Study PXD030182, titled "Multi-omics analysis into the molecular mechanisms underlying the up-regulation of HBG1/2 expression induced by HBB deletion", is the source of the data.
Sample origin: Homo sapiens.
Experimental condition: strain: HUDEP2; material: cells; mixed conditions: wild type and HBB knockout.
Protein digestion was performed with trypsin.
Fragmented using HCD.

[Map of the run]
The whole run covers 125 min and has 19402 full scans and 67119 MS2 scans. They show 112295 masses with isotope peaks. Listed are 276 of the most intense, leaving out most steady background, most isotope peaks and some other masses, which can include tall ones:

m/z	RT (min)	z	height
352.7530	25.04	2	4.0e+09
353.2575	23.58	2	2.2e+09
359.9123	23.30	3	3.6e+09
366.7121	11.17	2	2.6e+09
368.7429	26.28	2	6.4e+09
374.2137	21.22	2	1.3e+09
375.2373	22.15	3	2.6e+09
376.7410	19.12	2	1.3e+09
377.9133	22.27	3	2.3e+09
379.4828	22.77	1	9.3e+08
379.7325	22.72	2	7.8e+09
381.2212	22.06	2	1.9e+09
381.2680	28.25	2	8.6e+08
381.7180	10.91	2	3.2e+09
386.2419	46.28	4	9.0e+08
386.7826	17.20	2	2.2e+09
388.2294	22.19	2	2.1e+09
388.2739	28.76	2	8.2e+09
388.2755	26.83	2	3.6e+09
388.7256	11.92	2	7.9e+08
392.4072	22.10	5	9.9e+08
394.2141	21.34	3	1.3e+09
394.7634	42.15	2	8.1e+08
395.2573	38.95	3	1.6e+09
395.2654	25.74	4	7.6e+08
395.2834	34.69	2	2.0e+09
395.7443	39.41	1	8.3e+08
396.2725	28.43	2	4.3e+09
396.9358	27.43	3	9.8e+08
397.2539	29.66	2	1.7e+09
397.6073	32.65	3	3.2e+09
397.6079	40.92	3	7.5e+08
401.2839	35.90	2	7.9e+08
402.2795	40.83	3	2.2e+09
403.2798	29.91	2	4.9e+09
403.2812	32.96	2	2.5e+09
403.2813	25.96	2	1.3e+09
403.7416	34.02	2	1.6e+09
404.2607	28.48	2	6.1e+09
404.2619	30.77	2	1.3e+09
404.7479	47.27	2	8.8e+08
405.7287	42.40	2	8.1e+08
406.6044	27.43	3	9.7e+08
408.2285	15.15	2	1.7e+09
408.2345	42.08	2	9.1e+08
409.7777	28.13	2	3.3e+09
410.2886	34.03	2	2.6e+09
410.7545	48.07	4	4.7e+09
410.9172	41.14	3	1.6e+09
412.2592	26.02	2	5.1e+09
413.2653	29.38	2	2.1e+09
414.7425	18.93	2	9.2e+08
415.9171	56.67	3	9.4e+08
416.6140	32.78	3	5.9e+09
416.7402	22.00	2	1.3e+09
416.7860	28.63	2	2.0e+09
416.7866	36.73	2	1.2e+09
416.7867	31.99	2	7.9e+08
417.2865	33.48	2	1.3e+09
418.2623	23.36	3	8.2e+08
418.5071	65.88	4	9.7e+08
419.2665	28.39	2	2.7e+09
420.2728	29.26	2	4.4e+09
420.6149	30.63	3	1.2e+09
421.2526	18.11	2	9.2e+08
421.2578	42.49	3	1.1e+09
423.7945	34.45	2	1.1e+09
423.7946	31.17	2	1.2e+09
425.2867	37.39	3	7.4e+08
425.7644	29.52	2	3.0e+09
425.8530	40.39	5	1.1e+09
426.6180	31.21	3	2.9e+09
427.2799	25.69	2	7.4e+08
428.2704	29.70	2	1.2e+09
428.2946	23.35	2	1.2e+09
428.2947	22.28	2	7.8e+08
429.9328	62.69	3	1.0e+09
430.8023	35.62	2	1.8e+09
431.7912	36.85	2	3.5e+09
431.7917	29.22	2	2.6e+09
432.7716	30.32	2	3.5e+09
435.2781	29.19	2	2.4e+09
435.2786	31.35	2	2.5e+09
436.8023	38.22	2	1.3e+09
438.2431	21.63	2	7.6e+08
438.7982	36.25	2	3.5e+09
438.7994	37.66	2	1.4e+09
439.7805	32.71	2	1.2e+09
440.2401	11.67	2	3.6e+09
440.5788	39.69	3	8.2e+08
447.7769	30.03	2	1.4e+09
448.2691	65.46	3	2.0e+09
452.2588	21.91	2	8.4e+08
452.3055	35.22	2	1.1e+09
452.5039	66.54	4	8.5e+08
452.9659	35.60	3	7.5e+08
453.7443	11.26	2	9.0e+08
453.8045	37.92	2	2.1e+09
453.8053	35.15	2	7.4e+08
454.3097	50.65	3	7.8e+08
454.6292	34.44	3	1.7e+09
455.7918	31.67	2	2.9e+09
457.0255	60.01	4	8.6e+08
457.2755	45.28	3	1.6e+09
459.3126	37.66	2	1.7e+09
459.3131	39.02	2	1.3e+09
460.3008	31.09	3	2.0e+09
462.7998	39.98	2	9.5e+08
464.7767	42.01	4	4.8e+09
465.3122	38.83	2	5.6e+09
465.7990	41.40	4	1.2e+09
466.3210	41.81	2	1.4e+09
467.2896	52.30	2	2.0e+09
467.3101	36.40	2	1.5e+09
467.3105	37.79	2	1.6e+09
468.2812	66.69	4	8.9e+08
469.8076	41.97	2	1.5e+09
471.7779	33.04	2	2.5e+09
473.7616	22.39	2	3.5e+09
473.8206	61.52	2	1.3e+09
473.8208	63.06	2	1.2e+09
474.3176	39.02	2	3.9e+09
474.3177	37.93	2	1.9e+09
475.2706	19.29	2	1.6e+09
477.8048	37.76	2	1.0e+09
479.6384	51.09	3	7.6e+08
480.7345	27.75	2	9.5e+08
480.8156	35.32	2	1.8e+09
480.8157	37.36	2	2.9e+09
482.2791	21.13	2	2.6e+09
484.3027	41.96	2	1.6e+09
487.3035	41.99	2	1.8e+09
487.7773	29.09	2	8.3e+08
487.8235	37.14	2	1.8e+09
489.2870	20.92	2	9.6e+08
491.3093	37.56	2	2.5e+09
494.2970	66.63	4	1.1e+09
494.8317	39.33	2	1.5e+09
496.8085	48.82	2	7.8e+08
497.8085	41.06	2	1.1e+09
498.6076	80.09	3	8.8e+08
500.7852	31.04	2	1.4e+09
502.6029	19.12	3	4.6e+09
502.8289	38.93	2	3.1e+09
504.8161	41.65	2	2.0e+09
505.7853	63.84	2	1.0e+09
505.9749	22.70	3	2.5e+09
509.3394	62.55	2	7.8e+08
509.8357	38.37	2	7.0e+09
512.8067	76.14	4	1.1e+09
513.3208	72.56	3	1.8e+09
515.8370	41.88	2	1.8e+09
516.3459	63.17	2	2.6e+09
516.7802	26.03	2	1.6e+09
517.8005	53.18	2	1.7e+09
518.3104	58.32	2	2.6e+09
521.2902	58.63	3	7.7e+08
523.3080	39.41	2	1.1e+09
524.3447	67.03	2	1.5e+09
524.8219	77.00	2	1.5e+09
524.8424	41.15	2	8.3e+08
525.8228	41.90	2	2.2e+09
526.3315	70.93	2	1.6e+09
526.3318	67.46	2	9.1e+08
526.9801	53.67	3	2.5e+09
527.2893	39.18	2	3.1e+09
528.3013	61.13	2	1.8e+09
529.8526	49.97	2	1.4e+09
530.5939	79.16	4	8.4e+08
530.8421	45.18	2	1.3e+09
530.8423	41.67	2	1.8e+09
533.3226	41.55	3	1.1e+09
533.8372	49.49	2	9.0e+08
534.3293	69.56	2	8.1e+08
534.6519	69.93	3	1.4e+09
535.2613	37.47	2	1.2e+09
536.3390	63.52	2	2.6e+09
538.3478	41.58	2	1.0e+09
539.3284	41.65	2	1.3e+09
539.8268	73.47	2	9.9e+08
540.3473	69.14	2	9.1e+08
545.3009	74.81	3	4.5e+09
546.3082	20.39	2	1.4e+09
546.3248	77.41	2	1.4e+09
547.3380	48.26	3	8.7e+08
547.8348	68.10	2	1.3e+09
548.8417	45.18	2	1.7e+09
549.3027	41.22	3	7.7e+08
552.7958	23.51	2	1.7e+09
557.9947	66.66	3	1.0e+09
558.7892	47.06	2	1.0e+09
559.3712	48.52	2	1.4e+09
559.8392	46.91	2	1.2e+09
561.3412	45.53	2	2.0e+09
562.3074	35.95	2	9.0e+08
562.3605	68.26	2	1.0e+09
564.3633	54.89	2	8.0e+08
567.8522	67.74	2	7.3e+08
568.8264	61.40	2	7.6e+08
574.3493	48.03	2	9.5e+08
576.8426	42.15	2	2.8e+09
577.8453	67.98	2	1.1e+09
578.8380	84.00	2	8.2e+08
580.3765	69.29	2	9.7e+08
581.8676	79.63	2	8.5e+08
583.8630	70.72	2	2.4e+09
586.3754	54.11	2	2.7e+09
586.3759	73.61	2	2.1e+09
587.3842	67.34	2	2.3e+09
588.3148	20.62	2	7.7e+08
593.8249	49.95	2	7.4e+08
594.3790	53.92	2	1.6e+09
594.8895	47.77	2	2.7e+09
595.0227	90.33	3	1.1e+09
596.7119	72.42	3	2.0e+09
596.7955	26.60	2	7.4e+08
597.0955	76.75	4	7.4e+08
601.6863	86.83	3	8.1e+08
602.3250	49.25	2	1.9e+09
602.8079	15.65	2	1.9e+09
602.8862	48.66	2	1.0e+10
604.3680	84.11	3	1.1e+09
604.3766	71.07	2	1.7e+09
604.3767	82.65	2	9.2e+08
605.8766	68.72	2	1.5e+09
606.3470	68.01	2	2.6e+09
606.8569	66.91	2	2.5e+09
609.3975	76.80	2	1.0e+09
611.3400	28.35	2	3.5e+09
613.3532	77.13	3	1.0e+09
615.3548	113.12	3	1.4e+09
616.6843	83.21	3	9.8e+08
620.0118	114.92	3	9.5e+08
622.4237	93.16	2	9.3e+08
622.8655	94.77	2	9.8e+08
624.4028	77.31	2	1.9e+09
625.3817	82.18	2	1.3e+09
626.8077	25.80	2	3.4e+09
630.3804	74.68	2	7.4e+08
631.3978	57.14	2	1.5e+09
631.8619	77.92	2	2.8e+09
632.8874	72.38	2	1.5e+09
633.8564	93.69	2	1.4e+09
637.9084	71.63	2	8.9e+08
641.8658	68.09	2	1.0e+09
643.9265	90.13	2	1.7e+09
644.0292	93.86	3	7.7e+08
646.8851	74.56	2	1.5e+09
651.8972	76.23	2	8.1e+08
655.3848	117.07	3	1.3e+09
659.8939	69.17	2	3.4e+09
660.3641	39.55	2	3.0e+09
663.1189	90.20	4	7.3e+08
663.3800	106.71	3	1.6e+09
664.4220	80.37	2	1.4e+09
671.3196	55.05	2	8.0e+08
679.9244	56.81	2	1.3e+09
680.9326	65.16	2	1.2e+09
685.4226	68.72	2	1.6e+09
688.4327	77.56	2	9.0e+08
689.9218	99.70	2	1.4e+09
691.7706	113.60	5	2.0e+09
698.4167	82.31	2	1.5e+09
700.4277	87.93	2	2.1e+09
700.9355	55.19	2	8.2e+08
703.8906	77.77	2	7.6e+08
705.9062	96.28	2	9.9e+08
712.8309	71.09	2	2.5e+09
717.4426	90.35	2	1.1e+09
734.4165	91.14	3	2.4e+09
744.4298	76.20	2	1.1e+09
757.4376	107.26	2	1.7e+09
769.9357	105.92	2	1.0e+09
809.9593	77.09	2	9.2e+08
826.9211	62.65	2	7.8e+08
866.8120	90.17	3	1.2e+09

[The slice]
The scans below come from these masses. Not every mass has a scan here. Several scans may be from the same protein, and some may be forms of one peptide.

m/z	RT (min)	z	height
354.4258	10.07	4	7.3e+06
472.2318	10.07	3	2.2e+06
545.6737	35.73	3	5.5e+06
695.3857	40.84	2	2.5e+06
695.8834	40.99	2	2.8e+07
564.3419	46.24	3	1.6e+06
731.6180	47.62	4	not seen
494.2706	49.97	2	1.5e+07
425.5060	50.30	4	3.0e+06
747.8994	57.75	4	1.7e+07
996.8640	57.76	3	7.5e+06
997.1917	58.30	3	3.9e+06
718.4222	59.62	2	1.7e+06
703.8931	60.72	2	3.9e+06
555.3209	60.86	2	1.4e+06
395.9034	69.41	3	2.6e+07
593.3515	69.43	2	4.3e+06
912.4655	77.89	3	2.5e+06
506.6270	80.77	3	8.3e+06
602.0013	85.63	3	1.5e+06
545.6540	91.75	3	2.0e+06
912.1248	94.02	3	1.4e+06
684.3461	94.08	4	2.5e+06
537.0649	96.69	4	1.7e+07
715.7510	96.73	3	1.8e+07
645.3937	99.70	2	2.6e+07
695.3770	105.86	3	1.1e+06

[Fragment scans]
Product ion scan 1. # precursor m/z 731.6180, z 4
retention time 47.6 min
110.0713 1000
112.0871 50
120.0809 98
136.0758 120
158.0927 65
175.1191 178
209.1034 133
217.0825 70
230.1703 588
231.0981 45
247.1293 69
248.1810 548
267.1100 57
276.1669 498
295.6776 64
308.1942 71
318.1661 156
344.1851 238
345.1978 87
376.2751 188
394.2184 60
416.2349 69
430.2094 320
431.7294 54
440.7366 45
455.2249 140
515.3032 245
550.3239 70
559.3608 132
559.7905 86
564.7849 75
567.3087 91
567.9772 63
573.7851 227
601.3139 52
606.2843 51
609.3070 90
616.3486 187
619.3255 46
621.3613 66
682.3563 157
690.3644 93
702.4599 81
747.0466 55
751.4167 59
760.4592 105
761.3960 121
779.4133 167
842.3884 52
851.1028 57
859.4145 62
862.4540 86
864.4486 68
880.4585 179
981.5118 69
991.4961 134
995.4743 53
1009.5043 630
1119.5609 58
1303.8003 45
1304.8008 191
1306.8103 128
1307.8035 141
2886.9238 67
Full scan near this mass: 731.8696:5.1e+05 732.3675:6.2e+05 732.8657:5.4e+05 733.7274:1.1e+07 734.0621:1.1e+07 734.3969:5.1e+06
Peptide call: [+229.1629]-GREDGDAPVTK[+229.1629]DETTC[+71.0371]ISQDTR
Certainty: 0.90
From: DIS3-like exonuclease 2 (DIS3L2, Q8IYB7)
Peak labels: y1 +R (175.1191), y2 +T (276.1669), y5 +SQD (606.2843), b4 2+ (344.1851), b6 +GD (859.4145), b6 2+ (430.2094), b12 3+ (567.3087), y1-NH3 (158.0927), b6-NH3 (842.3884), immonium R-NH3 (112.0871), tag ion (230.1703)

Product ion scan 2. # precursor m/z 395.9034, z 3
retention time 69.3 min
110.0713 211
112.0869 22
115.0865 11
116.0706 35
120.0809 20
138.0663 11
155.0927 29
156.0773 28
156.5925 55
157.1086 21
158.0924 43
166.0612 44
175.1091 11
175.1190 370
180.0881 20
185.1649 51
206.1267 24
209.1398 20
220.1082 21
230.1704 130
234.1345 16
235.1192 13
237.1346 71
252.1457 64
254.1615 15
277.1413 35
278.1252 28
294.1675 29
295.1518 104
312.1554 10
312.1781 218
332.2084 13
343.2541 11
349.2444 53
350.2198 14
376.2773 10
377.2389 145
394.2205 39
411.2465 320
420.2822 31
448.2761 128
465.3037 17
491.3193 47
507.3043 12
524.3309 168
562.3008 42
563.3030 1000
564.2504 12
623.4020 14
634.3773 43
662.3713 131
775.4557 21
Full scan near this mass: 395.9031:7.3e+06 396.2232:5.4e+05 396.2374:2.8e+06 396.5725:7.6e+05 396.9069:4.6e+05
Peptide call: (tmt)-FADVLVHR
Certainty: 0.99
From: DIS3-like exonuclease 2 (DIS3L2, Q8IYB7)
Peak labels: y1 +R (175.1190), y2 +H (312.1781), y2 2+ (156.5925), y3 +V (411.2465), y3 2+ (206.1267), y4 +L (524.3309), y5 +V (623.4020), b1 +(tmt)-F (377.2389), b2 +A (448.2761), b3 +D (563.3030), b4 +V (662.3713), b5 +L (775.4557), y1-H2O (157.1086), y1-NH3 (158.0924), y2-H2O (294.1675), y2-NH3 (295.1518), y3-NH3 (394.2205), y4-NH3 (507.3043), a1 (349.2444), a2 (420.2822), a4 (634.3773), VH-CO internal (209.1398), VH internal (237.1346), LVH internal (350.2198), immonium H (110.0713), immonium R-NH3 (112.0869), immonium F (120.0809), tag ion (230.1704)

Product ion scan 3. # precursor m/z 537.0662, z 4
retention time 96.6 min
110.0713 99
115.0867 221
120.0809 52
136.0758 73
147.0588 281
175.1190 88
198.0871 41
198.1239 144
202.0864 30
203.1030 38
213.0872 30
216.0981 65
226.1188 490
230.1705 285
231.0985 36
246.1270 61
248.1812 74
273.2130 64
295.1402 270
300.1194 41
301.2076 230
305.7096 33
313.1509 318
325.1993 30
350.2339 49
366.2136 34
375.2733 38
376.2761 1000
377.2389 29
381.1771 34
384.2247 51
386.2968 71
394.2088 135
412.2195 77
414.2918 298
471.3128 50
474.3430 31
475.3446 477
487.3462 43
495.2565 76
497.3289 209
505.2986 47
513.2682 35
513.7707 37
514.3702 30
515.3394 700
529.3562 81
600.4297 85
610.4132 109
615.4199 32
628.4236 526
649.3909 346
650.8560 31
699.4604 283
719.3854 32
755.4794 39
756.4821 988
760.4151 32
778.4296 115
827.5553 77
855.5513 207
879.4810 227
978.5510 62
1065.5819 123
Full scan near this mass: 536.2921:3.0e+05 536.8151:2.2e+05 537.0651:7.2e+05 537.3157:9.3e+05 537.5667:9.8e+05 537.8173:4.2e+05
Peptide call: [+229.1629]-AITIAGVPQSVTEC[+71.0371]VK[+229.1629]
Certainty: 0.90
From: Poly(rC)-binding protein 1 (PCBP1, Q15365)
Peak labels: y1 +K[+229.1629] (376.2761), y2 +V (475.3446), y3 +C[+71.0371] (649.3909), y3 2+ (325.1993), y4 +E (778.4296), y5 +T (879.4810), y6 +V (978.5510), y7 +S (1065.5819), b1 +[+229.1629]-A (301.2076), b2 +I (414.2918), b3 +T (515.3394), b4 +I (628.4236), b5 +A (699.4604), b6 +G (756.4821), b7 +V (855.5513), b3-H2O (497.3289), b4-H2O (610.4132), a1 (273.2130), a2 (386.2968), a3 (487.3462), a4 (600.4297), a7 (827.5553), QS-H2O internal (198.0871), PQ-CO internal (198.1239), TE-CO internal (203.1030), TE-H2O internal (213.0872), QS internal (216.0981), PQ internal (226.1188), TE internal (231.0985), PQS-H2O internal (295.1402), PQS internal (313.1509), VPQS internal (412.2195), PQSVT internal (513.2682), tag ion (230.1705)

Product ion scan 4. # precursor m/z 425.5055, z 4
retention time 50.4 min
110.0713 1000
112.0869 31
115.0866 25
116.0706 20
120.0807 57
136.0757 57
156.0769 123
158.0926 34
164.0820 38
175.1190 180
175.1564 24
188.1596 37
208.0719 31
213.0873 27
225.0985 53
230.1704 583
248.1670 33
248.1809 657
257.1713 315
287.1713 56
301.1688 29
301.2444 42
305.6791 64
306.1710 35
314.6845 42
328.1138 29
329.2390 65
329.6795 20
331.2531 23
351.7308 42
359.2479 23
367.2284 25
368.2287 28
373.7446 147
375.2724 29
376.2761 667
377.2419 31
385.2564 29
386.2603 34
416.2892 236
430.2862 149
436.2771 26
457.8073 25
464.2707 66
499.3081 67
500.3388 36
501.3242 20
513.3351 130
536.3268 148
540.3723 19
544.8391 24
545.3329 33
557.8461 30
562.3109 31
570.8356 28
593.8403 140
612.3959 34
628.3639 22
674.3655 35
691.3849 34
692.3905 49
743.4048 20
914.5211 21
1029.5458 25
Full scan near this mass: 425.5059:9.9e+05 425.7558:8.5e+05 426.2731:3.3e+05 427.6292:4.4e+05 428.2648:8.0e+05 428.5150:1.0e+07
Peptide call: unidentified

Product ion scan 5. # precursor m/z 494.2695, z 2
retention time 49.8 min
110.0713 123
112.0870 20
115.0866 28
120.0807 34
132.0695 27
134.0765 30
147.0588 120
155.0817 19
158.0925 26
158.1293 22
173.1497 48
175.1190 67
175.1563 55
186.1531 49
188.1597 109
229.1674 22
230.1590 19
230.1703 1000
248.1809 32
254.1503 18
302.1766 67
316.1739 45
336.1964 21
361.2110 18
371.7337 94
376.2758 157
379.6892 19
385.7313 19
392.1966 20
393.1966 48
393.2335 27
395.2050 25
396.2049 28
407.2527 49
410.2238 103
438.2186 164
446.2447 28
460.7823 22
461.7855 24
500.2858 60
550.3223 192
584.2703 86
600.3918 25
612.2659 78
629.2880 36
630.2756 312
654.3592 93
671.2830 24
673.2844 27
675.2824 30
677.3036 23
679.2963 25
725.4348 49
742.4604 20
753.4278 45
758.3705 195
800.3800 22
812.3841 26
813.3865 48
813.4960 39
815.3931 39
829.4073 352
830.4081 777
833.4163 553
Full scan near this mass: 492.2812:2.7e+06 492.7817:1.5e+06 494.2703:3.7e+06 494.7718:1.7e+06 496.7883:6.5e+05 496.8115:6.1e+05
Peptide call: no reliable match

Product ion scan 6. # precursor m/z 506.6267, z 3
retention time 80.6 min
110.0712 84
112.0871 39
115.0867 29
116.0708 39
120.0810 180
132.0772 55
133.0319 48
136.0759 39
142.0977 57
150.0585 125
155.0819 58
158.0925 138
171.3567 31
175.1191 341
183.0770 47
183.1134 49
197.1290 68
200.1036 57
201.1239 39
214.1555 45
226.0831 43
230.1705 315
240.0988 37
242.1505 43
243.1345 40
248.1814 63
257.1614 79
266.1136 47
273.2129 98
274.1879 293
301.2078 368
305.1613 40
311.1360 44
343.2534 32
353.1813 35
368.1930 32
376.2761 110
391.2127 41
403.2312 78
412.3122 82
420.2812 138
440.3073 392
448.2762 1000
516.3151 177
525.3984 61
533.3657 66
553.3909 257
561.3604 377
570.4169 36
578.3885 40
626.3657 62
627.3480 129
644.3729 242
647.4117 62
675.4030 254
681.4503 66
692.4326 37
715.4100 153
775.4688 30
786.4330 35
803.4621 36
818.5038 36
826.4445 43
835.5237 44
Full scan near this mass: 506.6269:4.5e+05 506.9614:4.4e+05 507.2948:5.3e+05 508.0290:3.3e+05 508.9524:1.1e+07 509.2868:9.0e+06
Peptide call: (tmt)-AFLNQAQIEVR
Certainty: 0.99
From: Dual specificity tyrosine-phosphorylation-regulated kinase 1A (DYRK1A, Q13627)
Peak labels: y1 +R (175.1191), y2 +V (274.1879), y3 +E (403.2312), y4 +I (516.3151), y5 +Q (644.3729), y6 +A (715.4100), b1 +(tmt)-A (301.2078), b2 +F (448.2762), b3 +L (561.3604), b4 +N (675.4030), b5 +Q (803.4621), y1-NH3 (158.0925), y2-NH3 (257.1614), y5-H2O (626.3657), y5-NH3 (627.3480), y7-NH3 (826.4445), b5-NH3 (786.4330), a1 (273.2129), a2 (420.2812), a3 (533.3657), a4 (647.4117), a5 (775.4688), QA internal (200.1036), QI-CO internal (214.1555), QI internal (242.1505), IE internal (243.1345), immonium R-NH3 (112.0871), immonium F (120.0810), tag ion (230.1705)

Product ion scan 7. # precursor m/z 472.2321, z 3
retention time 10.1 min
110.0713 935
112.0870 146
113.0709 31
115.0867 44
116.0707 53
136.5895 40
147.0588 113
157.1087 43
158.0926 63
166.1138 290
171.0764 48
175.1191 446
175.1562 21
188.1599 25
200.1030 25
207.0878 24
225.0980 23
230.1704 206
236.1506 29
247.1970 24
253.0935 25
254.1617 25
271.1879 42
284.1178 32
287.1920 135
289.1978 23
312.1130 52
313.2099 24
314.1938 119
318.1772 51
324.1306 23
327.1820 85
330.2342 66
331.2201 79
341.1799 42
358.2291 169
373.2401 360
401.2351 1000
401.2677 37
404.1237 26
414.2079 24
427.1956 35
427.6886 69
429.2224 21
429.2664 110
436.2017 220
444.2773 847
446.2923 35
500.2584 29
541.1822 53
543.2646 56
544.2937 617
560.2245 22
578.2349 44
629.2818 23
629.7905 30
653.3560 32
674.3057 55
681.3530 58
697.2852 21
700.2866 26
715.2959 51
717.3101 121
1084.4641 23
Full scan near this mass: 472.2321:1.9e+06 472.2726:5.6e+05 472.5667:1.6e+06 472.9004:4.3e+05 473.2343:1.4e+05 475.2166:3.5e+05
Peptide call: [+229.1629]-QADHC[+71.0371]NDRR
Certainty: 0.90
From: DIS3-like exonuclease 2 (DIS3L2, Q8IYB7)
Peak labels: y1 +R (175.1191), y2 +R (331.2201), y2 2+ (166.1138), y6 2+ (436.2017), b1 +[+229.1629]-Q (358.2291), b2 +A (429.2664), b3 +D (544.2937), b4 +H (681.3530), b4 2+ (341.1799), b7 +C[+71.0371]ND (1084.4641), y1-H2O (157.1087), y1-NH3 (158.0926), y2-H2O (313.2099), y2-NH3 (314.1938), y3-NH3 (429.2224), y4-NH3 (543.2646), y5-NH3 (717.3101), y6-H2O 2+ (427.1956), y6-NH3 2+ (427.6886), a1 (330.2342), a2 (401.2677), a4 (653.3560), DH-CO internal (225.0980), DH internal (253.0935), HC[+71.0371]-CO internal (284.1178), HC[+71.0371] internal (312.1130), ADH internal (324.1306), C[+71.0371]ND internal (404.1237), DHC[+71.0371]N internal (541.1822), C[+71.0371]NDR internal (560.2245), immonium H (110.0713), immonium R-NH3 (112.0870), tag ion (230.1704)

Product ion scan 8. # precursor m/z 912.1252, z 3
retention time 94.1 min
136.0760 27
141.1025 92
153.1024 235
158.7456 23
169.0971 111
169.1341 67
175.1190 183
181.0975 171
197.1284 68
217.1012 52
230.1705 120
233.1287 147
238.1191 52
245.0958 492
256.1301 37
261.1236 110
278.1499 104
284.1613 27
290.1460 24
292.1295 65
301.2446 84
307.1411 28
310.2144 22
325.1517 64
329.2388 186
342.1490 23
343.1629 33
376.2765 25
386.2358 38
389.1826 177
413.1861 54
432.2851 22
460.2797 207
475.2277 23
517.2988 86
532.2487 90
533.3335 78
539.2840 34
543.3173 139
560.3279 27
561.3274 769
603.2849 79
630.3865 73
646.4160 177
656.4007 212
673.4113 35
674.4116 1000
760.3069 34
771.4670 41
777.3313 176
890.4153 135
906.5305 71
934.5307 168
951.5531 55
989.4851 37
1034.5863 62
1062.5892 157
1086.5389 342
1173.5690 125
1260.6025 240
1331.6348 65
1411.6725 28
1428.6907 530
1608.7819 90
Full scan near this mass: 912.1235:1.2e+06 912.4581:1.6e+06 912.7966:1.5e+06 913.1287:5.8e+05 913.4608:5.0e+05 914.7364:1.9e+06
Peptide call: [+229.1629]-VMTIPYQPM[+15.9949]PASSPVIC[+71.0371]AGGQDR
Certainty: 0.90
From: Poly(rC)-binding protein 1 (PCBP1, Q15365)
Peak labels: y1 +R (175.1190), y2 +D (290.1460), y4 +GQ (475.2277), y4 2+ (238.1191), y5 +G (532.2487), y6 +A (603.2849), y7 +C[+71.0371] (777.3313), y8 +I (890.4153), y9 +V (989.4851), y10 +P (1086.5389), y11 +S (1173.5690), y12 +S (1260.6025), y13 +A (1331.6348), y14 +P (1428.6907), b1 +[+229.1629]-V (329.2388), b2 +M (460.2797), b3 +T (561.3274), b4 +I (674.4116), b5 +P (771.4670), b6 +Y (934.5307), b7 +Q (1062.5892), y7-NH3 (760.3069), y14-NH3 (1411.6725), y16-CH4SO (1608.7819), b3-H2O (543.3173), b4-H2O (656.4007), a1 (301.2446), a2 (432.2851), a3 (533.3335), a4 (646.4160), a6 (906.5305), a7 (1034.5863), PA-CO internal (141.1025), PA internal (169.0971), PV-CO internal (169.1341), PV internal (197.1284), PM[+15.9949]-CO internal (217.1012), PY-CO internal (233.1287), PM[+15.9949] internal (245.0958), PAS internal (256.1301), PY internal (261.1236), SPV internal (284.1613), YQ internal (292.1295), PVI internal (310.2144), PM[+15.9949]P internal (342.1490), PASS internal (343.1629), PYQ internal (389.1826), PM[+15.9949]PA internal (413.1861), PASSPV internal (539.2840), immonium Y (136.0760), tag ion (230.1705)

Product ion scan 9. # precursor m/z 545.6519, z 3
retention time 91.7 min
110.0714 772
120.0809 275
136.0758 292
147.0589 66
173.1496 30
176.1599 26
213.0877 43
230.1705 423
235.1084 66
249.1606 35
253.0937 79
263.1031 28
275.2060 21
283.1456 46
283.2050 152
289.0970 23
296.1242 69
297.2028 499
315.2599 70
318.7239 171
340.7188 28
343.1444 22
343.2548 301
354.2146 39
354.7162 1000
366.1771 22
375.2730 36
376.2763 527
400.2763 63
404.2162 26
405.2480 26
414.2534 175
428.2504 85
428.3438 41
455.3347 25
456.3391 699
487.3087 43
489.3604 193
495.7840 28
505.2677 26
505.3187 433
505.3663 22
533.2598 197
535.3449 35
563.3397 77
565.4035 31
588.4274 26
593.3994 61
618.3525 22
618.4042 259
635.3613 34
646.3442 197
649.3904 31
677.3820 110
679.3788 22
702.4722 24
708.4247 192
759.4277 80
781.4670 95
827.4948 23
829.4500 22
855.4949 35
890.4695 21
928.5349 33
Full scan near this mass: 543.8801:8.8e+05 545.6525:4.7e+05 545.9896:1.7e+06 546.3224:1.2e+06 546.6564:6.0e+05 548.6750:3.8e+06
Peptide call: [+229.1629]-C[+71.0371]EILC[+71.0371]NVIK[+229.1629]
Certainty: 0.90
From: Peroxisomal ATPase PEX1 (PEX1, O43933)
Peak labels: y1 +K[+229.1629] (376.2763), y2 +I (489.3604), y3 +V (588.4274), y4 +N (702.4722), b1 +[+229.1629]-C[+71.0371] (404.2162), b2 +E (533.2598), b3 +I (646.3442), b4 +L (759.4277), a2 (505.2677), a3 (618.3525), tag ion (230.1705)
Probably co-isolated: (tmt)-ILHDFYIEK(tmt), 3+, precursor 545.99. Ions: b2 (456.3391), y2 (505.3187), b3 (593.3994), y3 (618.4042), b4 (708.4247), y4 (781.4670), b5 (855.4949), y5 (928.5349)

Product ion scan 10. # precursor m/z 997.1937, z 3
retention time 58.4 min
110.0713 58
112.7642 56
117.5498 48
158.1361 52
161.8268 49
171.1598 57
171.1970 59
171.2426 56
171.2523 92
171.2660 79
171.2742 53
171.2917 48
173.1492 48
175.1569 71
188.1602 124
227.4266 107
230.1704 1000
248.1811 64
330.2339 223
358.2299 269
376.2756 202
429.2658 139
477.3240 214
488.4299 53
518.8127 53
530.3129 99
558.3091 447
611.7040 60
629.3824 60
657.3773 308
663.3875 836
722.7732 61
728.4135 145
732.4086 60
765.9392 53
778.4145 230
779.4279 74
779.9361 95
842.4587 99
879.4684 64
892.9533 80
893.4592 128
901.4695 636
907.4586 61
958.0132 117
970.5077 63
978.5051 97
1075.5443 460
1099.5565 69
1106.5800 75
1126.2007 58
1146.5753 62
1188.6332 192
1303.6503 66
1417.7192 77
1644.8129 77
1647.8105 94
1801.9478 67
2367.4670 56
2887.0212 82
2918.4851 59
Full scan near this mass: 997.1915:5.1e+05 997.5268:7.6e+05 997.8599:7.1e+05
Peptide call: (tmt)-QAEVANQETK(tmt)EDLPAEN(deam)GETK(tmt)
Certainty: 0.99
From: Non-histone chromosomal protein HMG-14 (HMGN1, P05114)
Peak labels: y1 +K(tmt) (376.2756), y2 +T (477.3240), y4 +GE (663.3875), y5 +N(deam) (778.4145), y6 +E (907.4586), y8 +PA (1075.5443), y9 +L (1188.6332), y10 +D (1303.6503), b1 +(tmt)-Q (358.2299), b2 +A (429.2658), b3 +E (558.3091), b4 +V (657.3773), b5 +A (728.4135), b6 +N (842.4587), b7 +Q (970.5077), b8 +E (1099.5565), b12 (1801.9478), b12 2+ (901.4695), b13 2+ +L (958.0132), b16 2+ +PAE (1106.5800), b12-NH3 2+ (892.9533), a1 (330.2339), a3 (530.3129), a4 (629.3824), tag ion (230.1704), b12-NH3 2+ isotope (893.4592)

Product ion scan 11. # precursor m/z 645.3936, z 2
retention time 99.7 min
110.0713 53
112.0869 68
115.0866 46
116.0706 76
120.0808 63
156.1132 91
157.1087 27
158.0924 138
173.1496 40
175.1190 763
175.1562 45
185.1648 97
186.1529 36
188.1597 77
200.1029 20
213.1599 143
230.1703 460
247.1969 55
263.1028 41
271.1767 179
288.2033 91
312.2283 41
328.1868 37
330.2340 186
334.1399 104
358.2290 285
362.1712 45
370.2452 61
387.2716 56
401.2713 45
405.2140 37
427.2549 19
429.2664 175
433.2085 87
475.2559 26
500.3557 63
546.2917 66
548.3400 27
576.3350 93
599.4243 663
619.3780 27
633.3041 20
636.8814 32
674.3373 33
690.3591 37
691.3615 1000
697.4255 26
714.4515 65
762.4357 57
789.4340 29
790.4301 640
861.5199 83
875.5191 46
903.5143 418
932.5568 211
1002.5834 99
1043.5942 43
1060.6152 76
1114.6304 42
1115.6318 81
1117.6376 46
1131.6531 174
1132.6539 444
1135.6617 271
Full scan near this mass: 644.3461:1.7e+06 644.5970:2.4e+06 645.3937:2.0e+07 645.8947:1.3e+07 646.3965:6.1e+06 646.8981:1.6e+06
Peptide call: (tmt)-QAFDVLVLR
Certainty: 0.99
From: DIS3-like exonuclease 2 (DIS3L2, Q8IYB7)
Peak labels: y1 +R (175.1190), y2 +L (288.2033), y3 +V (387.2716), y4 +L (500.3557), y5 +V (599.4243), y6 +D (714.4515), y7 +F (861.5199), y8 +A (932.5568), b1 +(tmt)-Q (358.2290), b2 +A (429.2664), b3 +F (576.3350), b4 +D (691.3615), b5 +V (790.4301), b6 +L (903.5143), b7 +V (1002.5834), y1-H2O (157.1087), y1-NH3 (158.0924), y2-NH3 (271.1767), y3-NH3 (370.2452), y6-NH3 (697.4255), b4-NH3 (674.3373), a1 (330.2340), a2 (401.2713), a3 (548.3400), a5 (762.4357), a6 (875.5191), precursor-NH3 2+ (636.8814), VL-CO internal (185.1648), VL internal (213.1599), FD internal (263.1028), VLV internal (312.2283), DVL internal (328.1868), AFD internal (334.1399), FDV internal (362.1712), DVLV internal (427.2549), AFDV internal (433.2085), FDVL internal (475.2559), immonium R-NH3 (112.0869), immonium F (120.0808), tag ion (230.1703)

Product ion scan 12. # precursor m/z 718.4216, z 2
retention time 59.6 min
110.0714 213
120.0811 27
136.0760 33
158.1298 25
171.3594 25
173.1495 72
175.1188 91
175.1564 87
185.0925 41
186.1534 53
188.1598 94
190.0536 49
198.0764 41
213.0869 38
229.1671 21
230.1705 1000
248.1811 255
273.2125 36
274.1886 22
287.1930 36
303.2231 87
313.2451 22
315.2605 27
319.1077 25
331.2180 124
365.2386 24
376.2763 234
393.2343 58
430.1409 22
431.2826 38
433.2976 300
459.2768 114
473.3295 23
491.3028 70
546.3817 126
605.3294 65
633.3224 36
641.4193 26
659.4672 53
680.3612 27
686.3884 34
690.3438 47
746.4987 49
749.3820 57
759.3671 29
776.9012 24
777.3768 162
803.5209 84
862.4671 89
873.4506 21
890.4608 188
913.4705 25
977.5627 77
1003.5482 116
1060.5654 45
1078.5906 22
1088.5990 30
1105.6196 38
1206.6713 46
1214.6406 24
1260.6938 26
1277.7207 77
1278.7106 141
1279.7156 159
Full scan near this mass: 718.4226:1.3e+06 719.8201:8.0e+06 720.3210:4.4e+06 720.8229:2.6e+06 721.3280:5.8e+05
Peptide call: [+229.1629]-TQC[+71.0371]GSLIGK[+229.1629]
Certainty: 0.90
From: Poly(rC)-binding protein 1 (PCBP1, Q15365)
Peak labels: y1 +K[+229.1629] (376.2763), y2 +G (433.2976), y3 +I (546.3817), y4 +L (659.4672), y5 +S (746.4987), y6 +G (803.5209), y7 +C[+71.0371] (977.5627), y8 +Q (1105.6196), b1 +[+229.1629]-T (331.2180), b2 +Q (459.2768), b3 +C[+71.0371] (633.3224), b4 +G (690.3438), b5 +S (777.3768), b6 +L (890.4608), b7 +I (1003.5482), b8 +G (1060.5654), y5-NH3 2+ (365.2386), y8-NH3 (1088.5990), b5-H2O (759.3671), a1 (303.2231), a2 (431.2826), a3 (605.3294), a5 (749.3820), a6 (862.4671), C[+71.0371]GS internal (319.1077), tag ion (230.1705)

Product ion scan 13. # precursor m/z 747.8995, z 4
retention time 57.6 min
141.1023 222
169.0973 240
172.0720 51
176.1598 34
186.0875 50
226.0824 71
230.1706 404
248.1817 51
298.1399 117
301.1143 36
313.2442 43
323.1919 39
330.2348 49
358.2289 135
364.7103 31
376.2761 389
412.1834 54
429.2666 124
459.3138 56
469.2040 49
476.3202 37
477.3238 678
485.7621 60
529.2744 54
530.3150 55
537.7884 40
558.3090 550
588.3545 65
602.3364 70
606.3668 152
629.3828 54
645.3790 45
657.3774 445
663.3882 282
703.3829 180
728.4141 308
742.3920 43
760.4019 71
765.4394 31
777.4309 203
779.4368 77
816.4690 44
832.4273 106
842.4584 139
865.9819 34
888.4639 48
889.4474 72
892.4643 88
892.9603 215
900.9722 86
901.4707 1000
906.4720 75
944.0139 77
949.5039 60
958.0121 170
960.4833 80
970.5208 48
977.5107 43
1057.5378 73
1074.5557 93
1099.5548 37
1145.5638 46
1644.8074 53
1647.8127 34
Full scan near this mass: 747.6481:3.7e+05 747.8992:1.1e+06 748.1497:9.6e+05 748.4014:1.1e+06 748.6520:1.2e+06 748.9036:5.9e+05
Relative to scan 10, this peptide measures about 0.99 Da lighter. Recurring here: scan 10's b6, b7, b8, b12 2+, b13 2+, y1, y2 and y4. Shifted by that mass: that scan's y5 to 777.4309, y6 to 906.4720, y8 to 1074.5557.
Peptide call: (tmt)-QAEVANQETK(tmt)EDLPAENGETK(tmt)
Certainty: 0.99
From: Non-histone chromosomal protein HMG-14 (HMGN1, P05114)
Peak labels: y1 +K(tmt) (376.2761), y2 +T (477.3238), y3 +E (606.3668), y4 +G (663.3882), y5 +N (777.4309), y6 +E (906.4720), y7 +A (977.5107), y8 +P (1074.5557), y8 2+ (537.7884), b1 +(tmt)-Q (358.2289), b2 +A (429.2666), b3 +E (558.3090), b4 +V (657.3774), b5 +A (728.4141), b6 +N (842.4584), b7 +Q (970.5208), b8 +E (1099.5548), b10 2+ +TK(tmt) (779.4368), b12 2+ +ED (901.4707), b13 2+ +L (958.0121), y2-H2O (459.3138), y3-H2O (588.3545), y4-H2O (645.3790), y4-H2O 2+ (323.1919), y5-NH3 (760.4019), y6-H2O (888.4639), y6-NH3 (889.4474), y7-NH3 (960.4833), y8-NH3 (1057.5378), y8-NH3 2+ (529.2744), b12-H2O 2+ (892.4643), b12-NH3 2+ (892.9603), b13-NH3 2+ (949.5039), a1 (330.2348), a3 (530.3150), a4 (629.3828), PA-CO internal (141.1023), PA internal (169.0973), NG internal (172.0720), AN internal (186.0875), PAE internal (298.1399), ENG internal (301.1143), PAEN internal (412.1834), PAENG internal (469.2040), K(tmt)ED internal (602.3364), TK(tmt)ED internal (703.3829), tag ion (230.1706)

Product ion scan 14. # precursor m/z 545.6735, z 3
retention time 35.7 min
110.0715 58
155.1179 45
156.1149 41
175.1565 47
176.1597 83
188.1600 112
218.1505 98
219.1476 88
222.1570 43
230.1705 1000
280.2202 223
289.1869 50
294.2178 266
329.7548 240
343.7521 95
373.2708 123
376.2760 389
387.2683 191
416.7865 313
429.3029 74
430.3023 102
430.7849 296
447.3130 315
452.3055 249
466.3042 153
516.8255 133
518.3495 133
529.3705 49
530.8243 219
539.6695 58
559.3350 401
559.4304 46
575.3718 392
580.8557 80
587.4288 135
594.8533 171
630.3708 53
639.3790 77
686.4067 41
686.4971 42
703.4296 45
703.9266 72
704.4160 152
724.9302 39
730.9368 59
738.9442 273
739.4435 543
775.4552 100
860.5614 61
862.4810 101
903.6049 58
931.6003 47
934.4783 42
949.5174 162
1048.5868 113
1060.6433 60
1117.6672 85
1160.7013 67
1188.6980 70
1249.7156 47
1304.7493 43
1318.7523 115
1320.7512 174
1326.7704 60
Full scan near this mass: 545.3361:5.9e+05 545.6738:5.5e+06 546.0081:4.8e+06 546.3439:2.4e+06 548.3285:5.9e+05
Peptide call: (tmt)-K(tmt)VSSAEGAAK(tmt)
Certainty: 0.99
From: Non-histone chromosomal protein HMG-14 (HMGN1, P05114)
Peak labels: y1 +K(tmt) (376.2760), y2 +A (447.3130), y3 +A (518.3495), y4 +G (575.3718), y5 +E (704.4160), y6 +A (775.4552), y7 +S (862.4810), y8 +S (949.5174), y9 +V (1048.5868), b1 +(tmt)-K(tmt) (587.4288), b1 2+ (294.2178), b2 +V (686.4971), b2 2+ (343.7521), b3 2+ +S (387.2683), b4 +S (860.5614), b4 2+ (430.7849), b5 +A (931.6003), b5 2+ (466.3042), b6 +E (1060.6433), b6 2+ (530.8243), b7 +G (1117.6672), b7 2+ (559.3350), b8 +A (1188.6980), b8 2+ (594.8533), b9 2+ +A (630.3708), y2-H2O (429.3029), y5-H2O (686.4067), a1 (559.4304), a5 (903.6049), a8 (1160.7013), precursor-H2O 3+ (539.6695), tag ion (230.1705)

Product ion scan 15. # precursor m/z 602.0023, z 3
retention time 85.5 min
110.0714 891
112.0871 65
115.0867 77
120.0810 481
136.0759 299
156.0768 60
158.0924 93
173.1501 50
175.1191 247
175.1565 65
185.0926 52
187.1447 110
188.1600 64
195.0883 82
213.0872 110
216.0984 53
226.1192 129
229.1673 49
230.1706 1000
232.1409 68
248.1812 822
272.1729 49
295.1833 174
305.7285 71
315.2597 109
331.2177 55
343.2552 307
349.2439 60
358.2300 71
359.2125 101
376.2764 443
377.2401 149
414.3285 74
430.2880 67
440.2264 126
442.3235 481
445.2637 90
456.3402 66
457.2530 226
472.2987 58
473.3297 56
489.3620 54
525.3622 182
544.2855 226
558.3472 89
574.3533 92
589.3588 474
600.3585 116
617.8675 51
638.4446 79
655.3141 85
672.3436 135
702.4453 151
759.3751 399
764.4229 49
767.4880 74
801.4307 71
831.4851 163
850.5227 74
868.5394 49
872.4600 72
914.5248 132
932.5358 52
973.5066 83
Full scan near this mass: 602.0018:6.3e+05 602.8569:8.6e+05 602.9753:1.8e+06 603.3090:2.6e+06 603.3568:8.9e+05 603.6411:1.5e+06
Peptide call: (tmt)-LVM(ox)LETLSQSPQGR
Certainty: 0.99
From: Poly(rC)-binding protein 1 (PCBP1, Q15365)
Peak labels: y1 +R (175.1191), y2 +G (232.1409), y4 +PQ (457.2530), y5 +S (544.2855), y6 +Q (672.3436), y7 +S (759.3751), y8 +L (872.4600), y9 +T (973.5066), b1 +(tmt)-L (343.2552), b2 +V (442.3235), b3 +M(ox) (589.3588), b4 +L (702.4453), b5 +E (831.4851), b6 +T (932.5358), y1-NH3 (158.0924), y4-NH3 (440.2264), y6-NH3 (655.3141), b3-CH4SO (525.3622), b4-CH4SO (638.4446), b5-CH4SO (767.4880), b6-CH4SO (868.5394), b6-H2O (914.5248), a1 (315.2597), a2 (414.3285), immonium R-NH3 (112.0871), tag ion (230.1706)

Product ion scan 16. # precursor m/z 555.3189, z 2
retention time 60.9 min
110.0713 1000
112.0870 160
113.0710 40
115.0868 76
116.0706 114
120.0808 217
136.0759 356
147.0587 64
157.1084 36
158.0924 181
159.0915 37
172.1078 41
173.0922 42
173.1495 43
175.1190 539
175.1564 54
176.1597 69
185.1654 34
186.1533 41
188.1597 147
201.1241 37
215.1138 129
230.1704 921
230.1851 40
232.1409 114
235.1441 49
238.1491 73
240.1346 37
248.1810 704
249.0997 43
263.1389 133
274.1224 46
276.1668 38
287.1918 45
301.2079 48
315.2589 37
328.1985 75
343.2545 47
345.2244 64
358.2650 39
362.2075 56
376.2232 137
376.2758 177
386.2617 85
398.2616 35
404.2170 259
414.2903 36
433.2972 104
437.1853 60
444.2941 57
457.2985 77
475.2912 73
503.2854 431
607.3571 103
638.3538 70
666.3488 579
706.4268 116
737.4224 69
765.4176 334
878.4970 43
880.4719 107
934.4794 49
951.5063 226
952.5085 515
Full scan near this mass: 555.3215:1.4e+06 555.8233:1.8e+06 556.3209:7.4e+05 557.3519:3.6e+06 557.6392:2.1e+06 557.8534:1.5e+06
Peptide call: [+229.1629]-C[+71.0371]VYVIGR
Certainty: 0.90
From: Unconventional myosin-If (MYO1F, O00160)
Peak labels: y1 +R (175.1190), y2 +G (232.1409), y3 +I (345.2244), y4 +V (444.2941), y5 +Y (607.3571), y6 +V (706.4268), b1 +[+229.1629]-C[+71.0371] (404.2170), b2 +V (503.2854), b3 +Y (666.3488), b4 +V (765.4176), b5 +I (878.4970), y1-H2O (157.1084), y1-NH3 (158.0924), y2-NH3 (215.1138), y3-NH3 (328.1985), a1 (376.2232), a2 (475.2912), a3 (638.3538), a4 (737.4224), VYV internal (362.2075), immonium R-NH3 (112.0870), immonium Y (136.0759), tag ion (230.1704)

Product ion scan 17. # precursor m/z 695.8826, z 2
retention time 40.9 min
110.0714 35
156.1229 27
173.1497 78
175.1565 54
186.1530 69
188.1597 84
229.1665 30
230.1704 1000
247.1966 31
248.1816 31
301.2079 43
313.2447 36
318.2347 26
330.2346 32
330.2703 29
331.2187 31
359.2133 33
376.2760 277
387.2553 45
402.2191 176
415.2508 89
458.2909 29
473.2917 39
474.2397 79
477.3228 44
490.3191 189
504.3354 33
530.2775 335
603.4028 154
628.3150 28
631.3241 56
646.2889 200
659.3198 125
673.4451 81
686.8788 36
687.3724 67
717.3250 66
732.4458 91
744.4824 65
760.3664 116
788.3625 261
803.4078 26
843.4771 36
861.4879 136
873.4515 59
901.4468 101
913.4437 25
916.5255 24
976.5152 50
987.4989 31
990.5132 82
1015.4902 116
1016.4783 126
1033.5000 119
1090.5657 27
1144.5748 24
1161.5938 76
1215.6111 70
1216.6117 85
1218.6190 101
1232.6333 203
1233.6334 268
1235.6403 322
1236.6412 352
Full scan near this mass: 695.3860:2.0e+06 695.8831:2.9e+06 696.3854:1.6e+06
Peptide call: (tmt)-EDGDAPVTK(tmt) picked at isotope +1
Certainty: 0.70
Could also be: other - 0.30
From: DIS3-like exonuclease 2 (DIS3L2, Q8IYB7), if the peptide is right
Peak labels: y1 +K(tmt) (376.2760), y2 +T (477.3228), y4 +PV (673.4451), y5 +A (744.4824), y7 +GD (916.5255), b1 +(tmt)-E (359.2133), b2 +D (474.2397), b4 +GD (646.2889), b5 +A (717.3250), b7 +PV (913.4437), a1 (331.2187), precursor-NH3 2+ (686.8788), tag ion (230.1704)

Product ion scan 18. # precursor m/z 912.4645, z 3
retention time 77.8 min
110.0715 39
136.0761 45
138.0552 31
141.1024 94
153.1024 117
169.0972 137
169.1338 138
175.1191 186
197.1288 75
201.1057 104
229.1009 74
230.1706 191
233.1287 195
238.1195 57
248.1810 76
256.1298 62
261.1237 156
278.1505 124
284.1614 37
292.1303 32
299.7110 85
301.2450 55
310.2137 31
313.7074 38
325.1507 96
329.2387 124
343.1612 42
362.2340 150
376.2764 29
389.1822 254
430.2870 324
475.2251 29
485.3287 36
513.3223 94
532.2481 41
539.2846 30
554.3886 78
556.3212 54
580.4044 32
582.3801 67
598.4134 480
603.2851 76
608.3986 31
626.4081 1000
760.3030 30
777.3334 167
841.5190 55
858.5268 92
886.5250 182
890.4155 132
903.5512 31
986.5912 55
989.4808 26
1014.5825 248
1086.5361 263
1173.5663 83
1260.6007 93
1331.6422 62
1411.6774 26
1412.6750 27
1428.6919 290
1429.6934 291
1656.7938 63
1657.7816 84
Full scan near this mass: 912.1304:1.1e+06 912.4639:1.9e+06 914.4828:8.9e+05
Peptide call: [+229.1629]-VM[+15.9949]TIPYQPMPASSPVIC[+71.0371]AGGQDR picked at isotope +1
Certainty: 0.80
Could also be: [+229.1629]-VMTIPYQPM[+15.9949]PASSPVIC[+71.0371]AGGQDR picked at isotope +1 - 0.05
From: Poly(rC)-binding protein 1 (PCBP1, Q15365)
Peak labels, taking the likeliest candidate: y1 +R (175.1191), y4 +GQD (475.2251), y4 2+ (238.1195), y5 +G (532.2481), y6 +A (603.2851), y7 +C[+71.0371] (777.3334), y8 +I (890.4155), y9 +V (989.4808), y10 +P (1086.5361), y11 +S (1173.5663), y12 +S (1260.6007), y13 +A (1331.6422), y14 +P (1428.6919), y16 +PM (1656.7938), b1 +[+229.1629]-V (329.2387), y7-NH3 (760.3030), y14-NH3 (1411.6774), b3-CH4SO (513.3223), b4-CH4SO (626.4081), b6-CH4SO (886.5250), b7-CH4SO (1014.5825), a1 (301.2450), PAS internal (256.1298), SPV internal (284.1614), PVI internal (310.2137), PASS internal (343.1612), PYQ internal (389.1822), PASSPV internal (539.2846), immonium Y (136.0761), tag ion (230.1706), y14-NH3 isotope (1412.6750), y14 isotope (1429.6934)

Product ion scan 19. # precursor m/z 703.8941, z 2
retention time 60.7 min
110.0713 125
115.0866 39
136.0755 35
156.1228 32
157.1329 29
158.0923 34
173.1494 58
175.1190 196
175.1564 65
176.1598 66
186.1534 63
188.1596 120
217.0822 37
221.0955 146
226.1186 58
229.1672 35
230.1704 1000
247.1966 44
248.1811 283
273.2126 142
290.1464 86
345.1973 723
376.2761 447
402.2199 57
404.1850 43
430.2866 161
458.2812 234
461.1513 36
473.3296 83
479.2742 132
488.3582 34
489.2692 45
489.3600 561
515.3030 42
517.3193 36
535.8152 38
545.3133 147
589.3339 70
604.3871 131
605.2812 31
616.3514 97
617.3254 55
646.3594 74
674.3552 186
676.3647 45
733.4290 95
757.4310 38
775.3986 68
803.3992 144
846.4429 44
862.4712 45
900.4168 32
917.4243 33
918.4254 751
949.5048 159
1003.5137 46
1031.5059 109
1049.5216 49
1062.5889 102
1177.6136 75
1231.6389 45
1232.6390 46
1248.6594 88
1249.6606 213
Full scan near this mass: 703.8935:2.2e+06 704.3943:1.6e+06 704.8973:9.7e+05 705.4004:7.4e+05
Peptide call: (tmt)-DISEEDIK(tmt)
Certainty: 0.99
From: Peroxisomal ATPase PEX1 (PEX1, O43933)
Peak labels: y1 +K(tmt) (376.2761), y2 +I (489.3600), y3 +D (604.3871), y4 +E (733.4290), y5 +E (862.4712), y6 +S (949.5048), y7 +I (1062.5889), b1 +(tmt)-D (345.1973), b2 +I (458.2812), b3 +S (545.3133), b4 +E (674.3552), b5 +E (803.3992), b6 +D (918.4254), b7 +I (1031.5059), b6-H2O (900.4168), a2 (430.2866), a3 (517.3193), a4 (646.3594), a5 (775.3986), a7 (1003.5137), SE internal (217.0822), SEED internal (461.1513), tag ion (230.1704)

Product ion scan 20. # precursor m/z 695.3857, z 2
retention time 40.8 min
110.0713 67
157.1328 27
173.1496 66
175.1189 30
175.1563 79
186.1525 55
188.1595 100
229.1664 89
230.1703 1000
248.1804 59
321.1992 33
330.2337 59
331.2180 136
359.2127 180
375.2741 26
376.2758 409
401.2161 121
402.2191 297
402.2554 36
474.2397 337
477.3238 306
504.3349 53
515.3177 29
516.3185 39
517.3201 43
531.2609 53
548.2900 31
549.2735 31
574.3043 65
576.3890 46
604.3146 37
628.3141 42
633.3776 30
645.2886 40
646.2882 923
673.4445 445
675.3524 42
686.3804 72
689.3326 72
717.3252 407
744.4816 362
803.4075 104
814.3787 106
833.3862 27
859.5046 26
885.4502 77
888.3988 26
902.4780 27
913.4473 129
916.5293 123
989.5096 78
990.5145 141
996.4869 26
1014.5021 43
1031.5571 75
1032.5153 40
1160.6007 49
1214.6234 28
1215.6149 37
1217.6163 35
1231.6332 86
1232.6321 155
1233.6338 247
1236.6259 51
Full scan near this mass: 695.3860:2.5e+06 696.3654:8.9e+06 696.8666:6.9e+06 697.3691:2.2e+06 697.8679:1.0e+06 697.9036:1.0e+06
Peptide call: (tmt)-EDGDAPVTK(tmt)
Certainty: 0.99
From: DIS3-like exonuclease 2 (DIS3L2, Q8IYB7)
Peak labels: y1 +K(tmt) (376.2758), y2 +T (477.3238), y3 +V (576.3890), y4 +P (673.4445), y5 +A (744.4816), y6 +D (859.5046), y7 +G (916.5293), y8 +D (1031.5571), b1 +(tmt)-E (359.2127), b2 +D (474.2397), b3 +G (531.2609), b4 +D (646.2882), b5 +A (717.3252), b6 +P (814.3787), b7 +V (913.4473), b8 +T (1014.5021), b8-H2O (996.4869), a1 (331.2180), a5 (689.3326), a7 (885.4502), precursor-H2O 2+ (686.3804), tag ion (230.1703)
Probably co-isolated: (tmt)-GDPEMEQK(tmt), 2+, precursor 696.37. Ions: b2 (402.2191), y2 (504.3349), b4 (628.3141), y3 (633.3776), b6 (888.3988), y6 (990.5145)

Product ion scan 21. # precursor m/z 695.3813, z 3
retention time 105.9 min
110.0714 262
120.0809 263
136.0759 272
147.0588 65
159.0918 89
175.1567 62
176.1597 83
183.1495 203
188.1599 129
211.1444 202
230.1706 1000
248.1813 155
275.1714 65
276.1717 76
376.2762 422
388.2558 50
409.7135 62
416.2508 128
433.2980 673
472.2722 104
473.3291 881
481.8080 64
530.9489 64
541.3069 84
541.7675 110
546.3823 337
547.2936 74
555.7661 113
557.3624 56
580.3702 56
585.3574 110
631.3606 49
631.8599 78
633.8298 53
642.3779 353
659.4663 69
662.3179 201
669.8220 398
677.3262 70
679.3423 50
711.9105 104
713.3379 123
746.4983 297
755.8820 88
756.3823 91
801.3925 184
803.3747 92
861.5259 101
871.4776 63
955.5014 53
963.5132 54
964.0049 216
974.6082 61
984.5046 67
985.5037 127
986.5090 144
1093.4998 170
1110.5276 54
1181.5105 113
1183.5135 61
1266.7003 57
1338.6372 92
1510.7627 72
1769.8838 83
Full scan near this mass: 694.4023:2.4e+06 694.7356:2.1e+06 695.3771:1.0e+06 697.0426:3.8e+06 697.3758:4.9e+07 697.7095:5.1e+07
Peptide call: (tmt)-WMDRYEIDSLIGK(tmt)
Certainty: 0.99
From: Dual specificity tyrosine-phosphorylation-regulated kinase 1A (DYRK1A, Q13627)
Peak labels: y1 +K(tmt) (376.2762), y2 +G (433.2980), y3 +I (546.3823), y4 +L (659.4663), y5 +S (746.4983), y6 +D (861.5259), y7 +I (974.6082), y10 2+ +RYE (711.9105), b1 +(tmt)-W (416.2508), b2 +M (547.2936), b3 +D (662.3179), b4 2+ +R (409.7135), b6 +YE (1110.5276), b6 2+ (555.7661), b8 +ID (1338.6372), b8 2+ (669.8220), b9 2+ +S (713.3379), b4-NH3 (801.3925), b6-NH3 (1093.4998), a1 (388.2558), immonium Y (136.0759), immonium W (159.0918), tag ion (230.1706)

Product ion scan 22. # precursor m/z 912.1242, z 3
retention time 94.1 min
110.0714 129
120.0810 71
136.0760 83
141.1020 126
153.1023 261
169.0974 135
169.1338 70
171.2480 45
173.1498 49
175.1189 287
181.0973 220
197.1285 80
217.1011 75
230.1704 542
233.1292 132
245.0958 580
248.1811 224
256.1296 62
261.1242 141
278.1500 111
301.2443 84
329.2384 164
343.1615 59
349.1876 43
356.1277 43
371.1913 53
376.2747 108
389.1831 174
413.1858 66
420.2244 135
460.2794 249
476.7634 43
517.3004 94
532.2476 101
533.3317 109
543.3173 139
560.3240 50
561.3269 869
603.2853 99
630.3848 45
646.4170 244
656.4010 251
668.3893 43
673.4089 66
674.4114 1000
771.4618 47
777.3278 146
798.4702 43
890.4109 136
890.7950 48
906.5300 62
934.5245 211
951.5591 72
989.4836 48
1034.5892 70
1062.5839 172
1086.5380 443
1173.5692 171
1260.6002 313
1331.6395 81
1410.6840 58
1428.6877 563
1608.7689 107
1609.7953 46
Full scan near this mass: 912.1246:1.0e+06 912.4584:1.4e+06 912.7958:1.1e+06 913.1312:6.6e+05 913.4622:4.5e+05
The same precursor as scan 8 and at about the same time. The peaks in common include scan 8's y7, y8, y9, y10, y11, y12, y13 and y14.
Peptide call: [+229.1629]-VMTIPYQPM[+15.9949]PASSPVIC[+71.0371]AGGQDR
Certainty: 0.90
From: Poly(rC)-binding protein 1 (PCBP1, Q15365)
Peak labels: y1 +R (175.1189), y5 (532.2476), y6 +A (603.2853), y7 +C[+71.0371] (777.3278), y8 +I (890.4109), y9 +V (989.4836), y10 +P (1086.5380), y11 +S (1173.5692), y12 +S (1260.6002), y13 +A (1331.6395), y14 +P (1428.6877), b1 +[+229.1629]-V (329.2384), b2 +M (460.2794), b3 +T (561.3269), b4 +I (674.4114), b5 +P (771.4618), b6 +Y (934.5245), b7 +Q (1062.5839), y14-H2O (1410.6840), b3-H2O (543.3173), b4-H2O (656.4010), a1 (301.2443), a3 (533.3317), a4 (646.4170), a6 (906.5300), a7 (1034.5892), precursor-CH4SO 3+ (890.7950), PA-CO internal (141.1020), PA internal (169.0974), PV-CO internal (169.1338), PV internal (197.1285), PM[+15.9949]-CO internal (217.1011), PY-CO internal (233.1292), PM[+15.9949] internal (245.0958), PAS internal (256.1296), PY internal (261.1242), PASS internal (343.1615), SSPV internal (371.1913), PYQ internal (389.1831), PM[+15.9949]PA internal (413.1858), immonium Y (136.0760), tag ion (230.1704)

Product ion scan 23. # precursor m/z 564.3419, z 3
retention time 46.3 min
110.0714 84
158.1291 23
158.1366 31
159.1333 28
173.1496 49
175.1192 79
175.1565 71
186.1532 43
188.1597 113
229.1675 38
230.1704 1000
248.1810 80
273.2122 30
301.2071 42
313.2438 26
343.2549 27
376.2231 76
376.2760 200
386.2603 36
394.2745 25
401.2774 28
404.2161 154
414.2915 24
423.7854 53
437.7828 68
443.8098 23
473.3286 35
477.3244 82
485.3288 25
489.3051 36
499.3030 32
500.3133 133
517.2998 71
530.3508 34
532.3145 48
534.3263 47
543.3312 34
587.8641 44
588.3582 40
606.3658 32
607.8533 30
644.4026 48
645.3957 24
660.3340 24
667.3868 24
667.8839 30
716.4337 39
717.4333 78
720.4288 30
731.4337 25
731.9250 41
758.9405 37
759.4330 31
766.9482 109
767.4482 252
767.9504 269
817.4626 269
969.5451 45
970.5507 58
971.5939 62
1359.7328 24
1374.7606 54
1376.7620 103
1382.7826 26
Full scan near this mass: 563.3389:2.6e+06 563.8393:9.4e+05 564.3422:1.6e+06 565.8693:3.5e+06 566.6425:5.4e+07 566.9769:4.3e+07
Peptide call: [+229.1629]-C[+71.0371]IK[+229.1629]PNETK[+229.1629]
Certainty: 0.90
From: Unconventional myosin-If (MYO1F, O00160) (or a close relative)
Peak labels: y1 +K[+229.1629] (376.2760), y2 +T (477.3244), y3 +E (606.3658), y5 +PN (817.4626), y6 2+ +K[+229.1629] (587.8641), y7 2+ +I (644.4026), b1 +[+229.1629]-C[+71.0371] (404.2161), b2 +I (517.2998), b3 2+ +K[+229.1629] (437.7828), b5 2+ +PN (543.3312), b6 2+ +E (607.8533), y3-H2O (588.3582), b5-H2O 2+ (534.3263), a1 (376.2231), a2 (489.3051), tag ion (230.1704)

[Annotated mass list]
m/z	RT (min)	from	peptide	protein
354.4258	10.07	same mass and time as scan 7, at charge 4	[+229.1629]-QADHC[+71.0371]NDRR	DIS3L2
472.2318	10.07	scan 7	[+229.1629]-QADHC[+71.0371]NDRR	DIS3L2
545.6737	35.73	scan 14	(tmt)-K(tmt)VSSAEGAAK(tmt)	HMGN1
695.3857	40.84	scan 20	(tmt)-EDGDAPVTK(tmt)	DIS3L2
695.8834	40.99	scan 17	(tmt)-EDGDAPVTK(tmt) picked at isotope +1 (uncertain)	DIS3L2, if the peptide is right
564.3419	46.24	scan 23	[+229.1629]-C[+71.0371]IK[+229.1629]PNETK[+229.1629]	MYO1F (or a close relative)
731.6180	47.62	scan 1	[+229.1629]-GREDGDAPVTK[+229.1629]DETTC[+71.0371]ISQDTR	DIS3L2
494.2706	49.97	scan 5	unknown	-
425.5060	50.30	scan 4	unknown	-
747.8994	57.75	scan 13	(tmt)-QAEVANQETK(tmt)EDLPAENGETK(tmt)	HMGN1
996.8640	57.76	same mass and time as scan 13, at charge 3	(tmt)-QAEVANQETK(tmt)EDLPAENGETK(tmt)	HMGN1
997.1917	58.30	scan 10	(tmt)-QAEVANQETK(tmt)EDLPAEN(deam)GETK(tmt)	HMGN1
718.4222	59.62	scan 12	[+229.1629]-TQC[+71.0371]GSLIGK[+229.1629]	PCBP1
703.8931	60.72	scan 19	(tmt)-DISEEDIK(tmt)	PEX1
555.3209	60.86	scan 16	[+229.1629]-C[+71.0371]VYVIGR	MYO1F
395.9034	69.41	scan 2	(tmt)-FADVLVHR	DIS3L2
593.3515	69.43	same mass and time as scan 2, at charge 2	(tmt)-FADVLVHR	DIS3L2
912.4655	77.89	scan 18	[+229.1629]-VM[+15.9949]TIPYQPMPASSPVIC[+71.0371]AGGQDR picked at isotope +1 (site uncertain)	PCBP1
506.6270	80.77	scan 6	(tmt)-AFLNQAQIEVR	DYRK1A
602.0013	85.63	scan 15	(tmt)-LVM(ox)LETLSQSPQGR	PCBP1
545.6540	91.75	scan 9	[+229.1629]-C[+71.0371]EILC[+71.0371]NVIK[+229.1629]	PEX1
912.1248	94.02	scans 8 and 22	[+229.1629]-VMTIPYQPM[+15.9949]PASSPVIC[+71.0371]AGGQDR	PCBP1
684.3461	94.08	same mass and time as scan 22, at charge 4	[+229.1629]-VMTIPYQPM[+15.9949]PASSPVIC[+71.0371]AGGQDR	PCBP1
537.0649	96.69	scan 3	[+229.1629]-AITIAGVPQSVTEC[+71.0371]VK[+229.1629]	PCBP1
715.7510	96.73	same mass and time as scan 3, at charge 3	[+229.1629]-AITIAGVPQSVTEC[+71.0371]VK[+229.1629]	PCBP1
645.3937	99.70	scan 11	(tmt)-QAFDVLVLR	DIS3L2
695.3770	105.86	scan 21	(tmt)-WMDRYEIDSLIGK(tmt)	DYRK1A

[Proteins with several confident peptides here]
- Scans 1, 2, 7, 11 and 20: 5 peptides of DIS3-like exonuclease 2 (DIS3L2, Q8IYB7). These scans cover residues 201-222, 706-713, 735-743 and 780-788 of its 885 residues. Scan 17 may belong here too.
- Scans 3, 8, 12, 15, 18 and 22: 4 peptides of Poly(rC)-binding protein 1 (PCBP1, Q15365). These scans cover residues 107-115, 145-160 and 164-200 of its 356 residues.
- Scans 6 and 21: 2 peptides of Dual specificity tyrosine-phosphorylation-regulated kinase 1A (DYRK1A, Q13627). These scans cover residues 155-167 and 195-205 of its 763 residues.
- Scans 9 and 19: 2 peptides of Peroxisomal ATPase PEX1 (PEX1, O43933). These scans cover residues 456-463 and 746-754 of its 1283 residues.
- Scans 10, 13 and 14: 2 peptides of Non-histone chromosomal protein HMG-14 (HMGN1, P05114). These scans cover residues 5-14 and 62-82 of its 100 residues.
- Scans 16 and 23: 2 peptides of Unconventional myosin-If (MYO1F, O00160). These scans cover residues 584-591 and 788-794 of its 1098 residues. 1 of the peptides could also come from a close relative.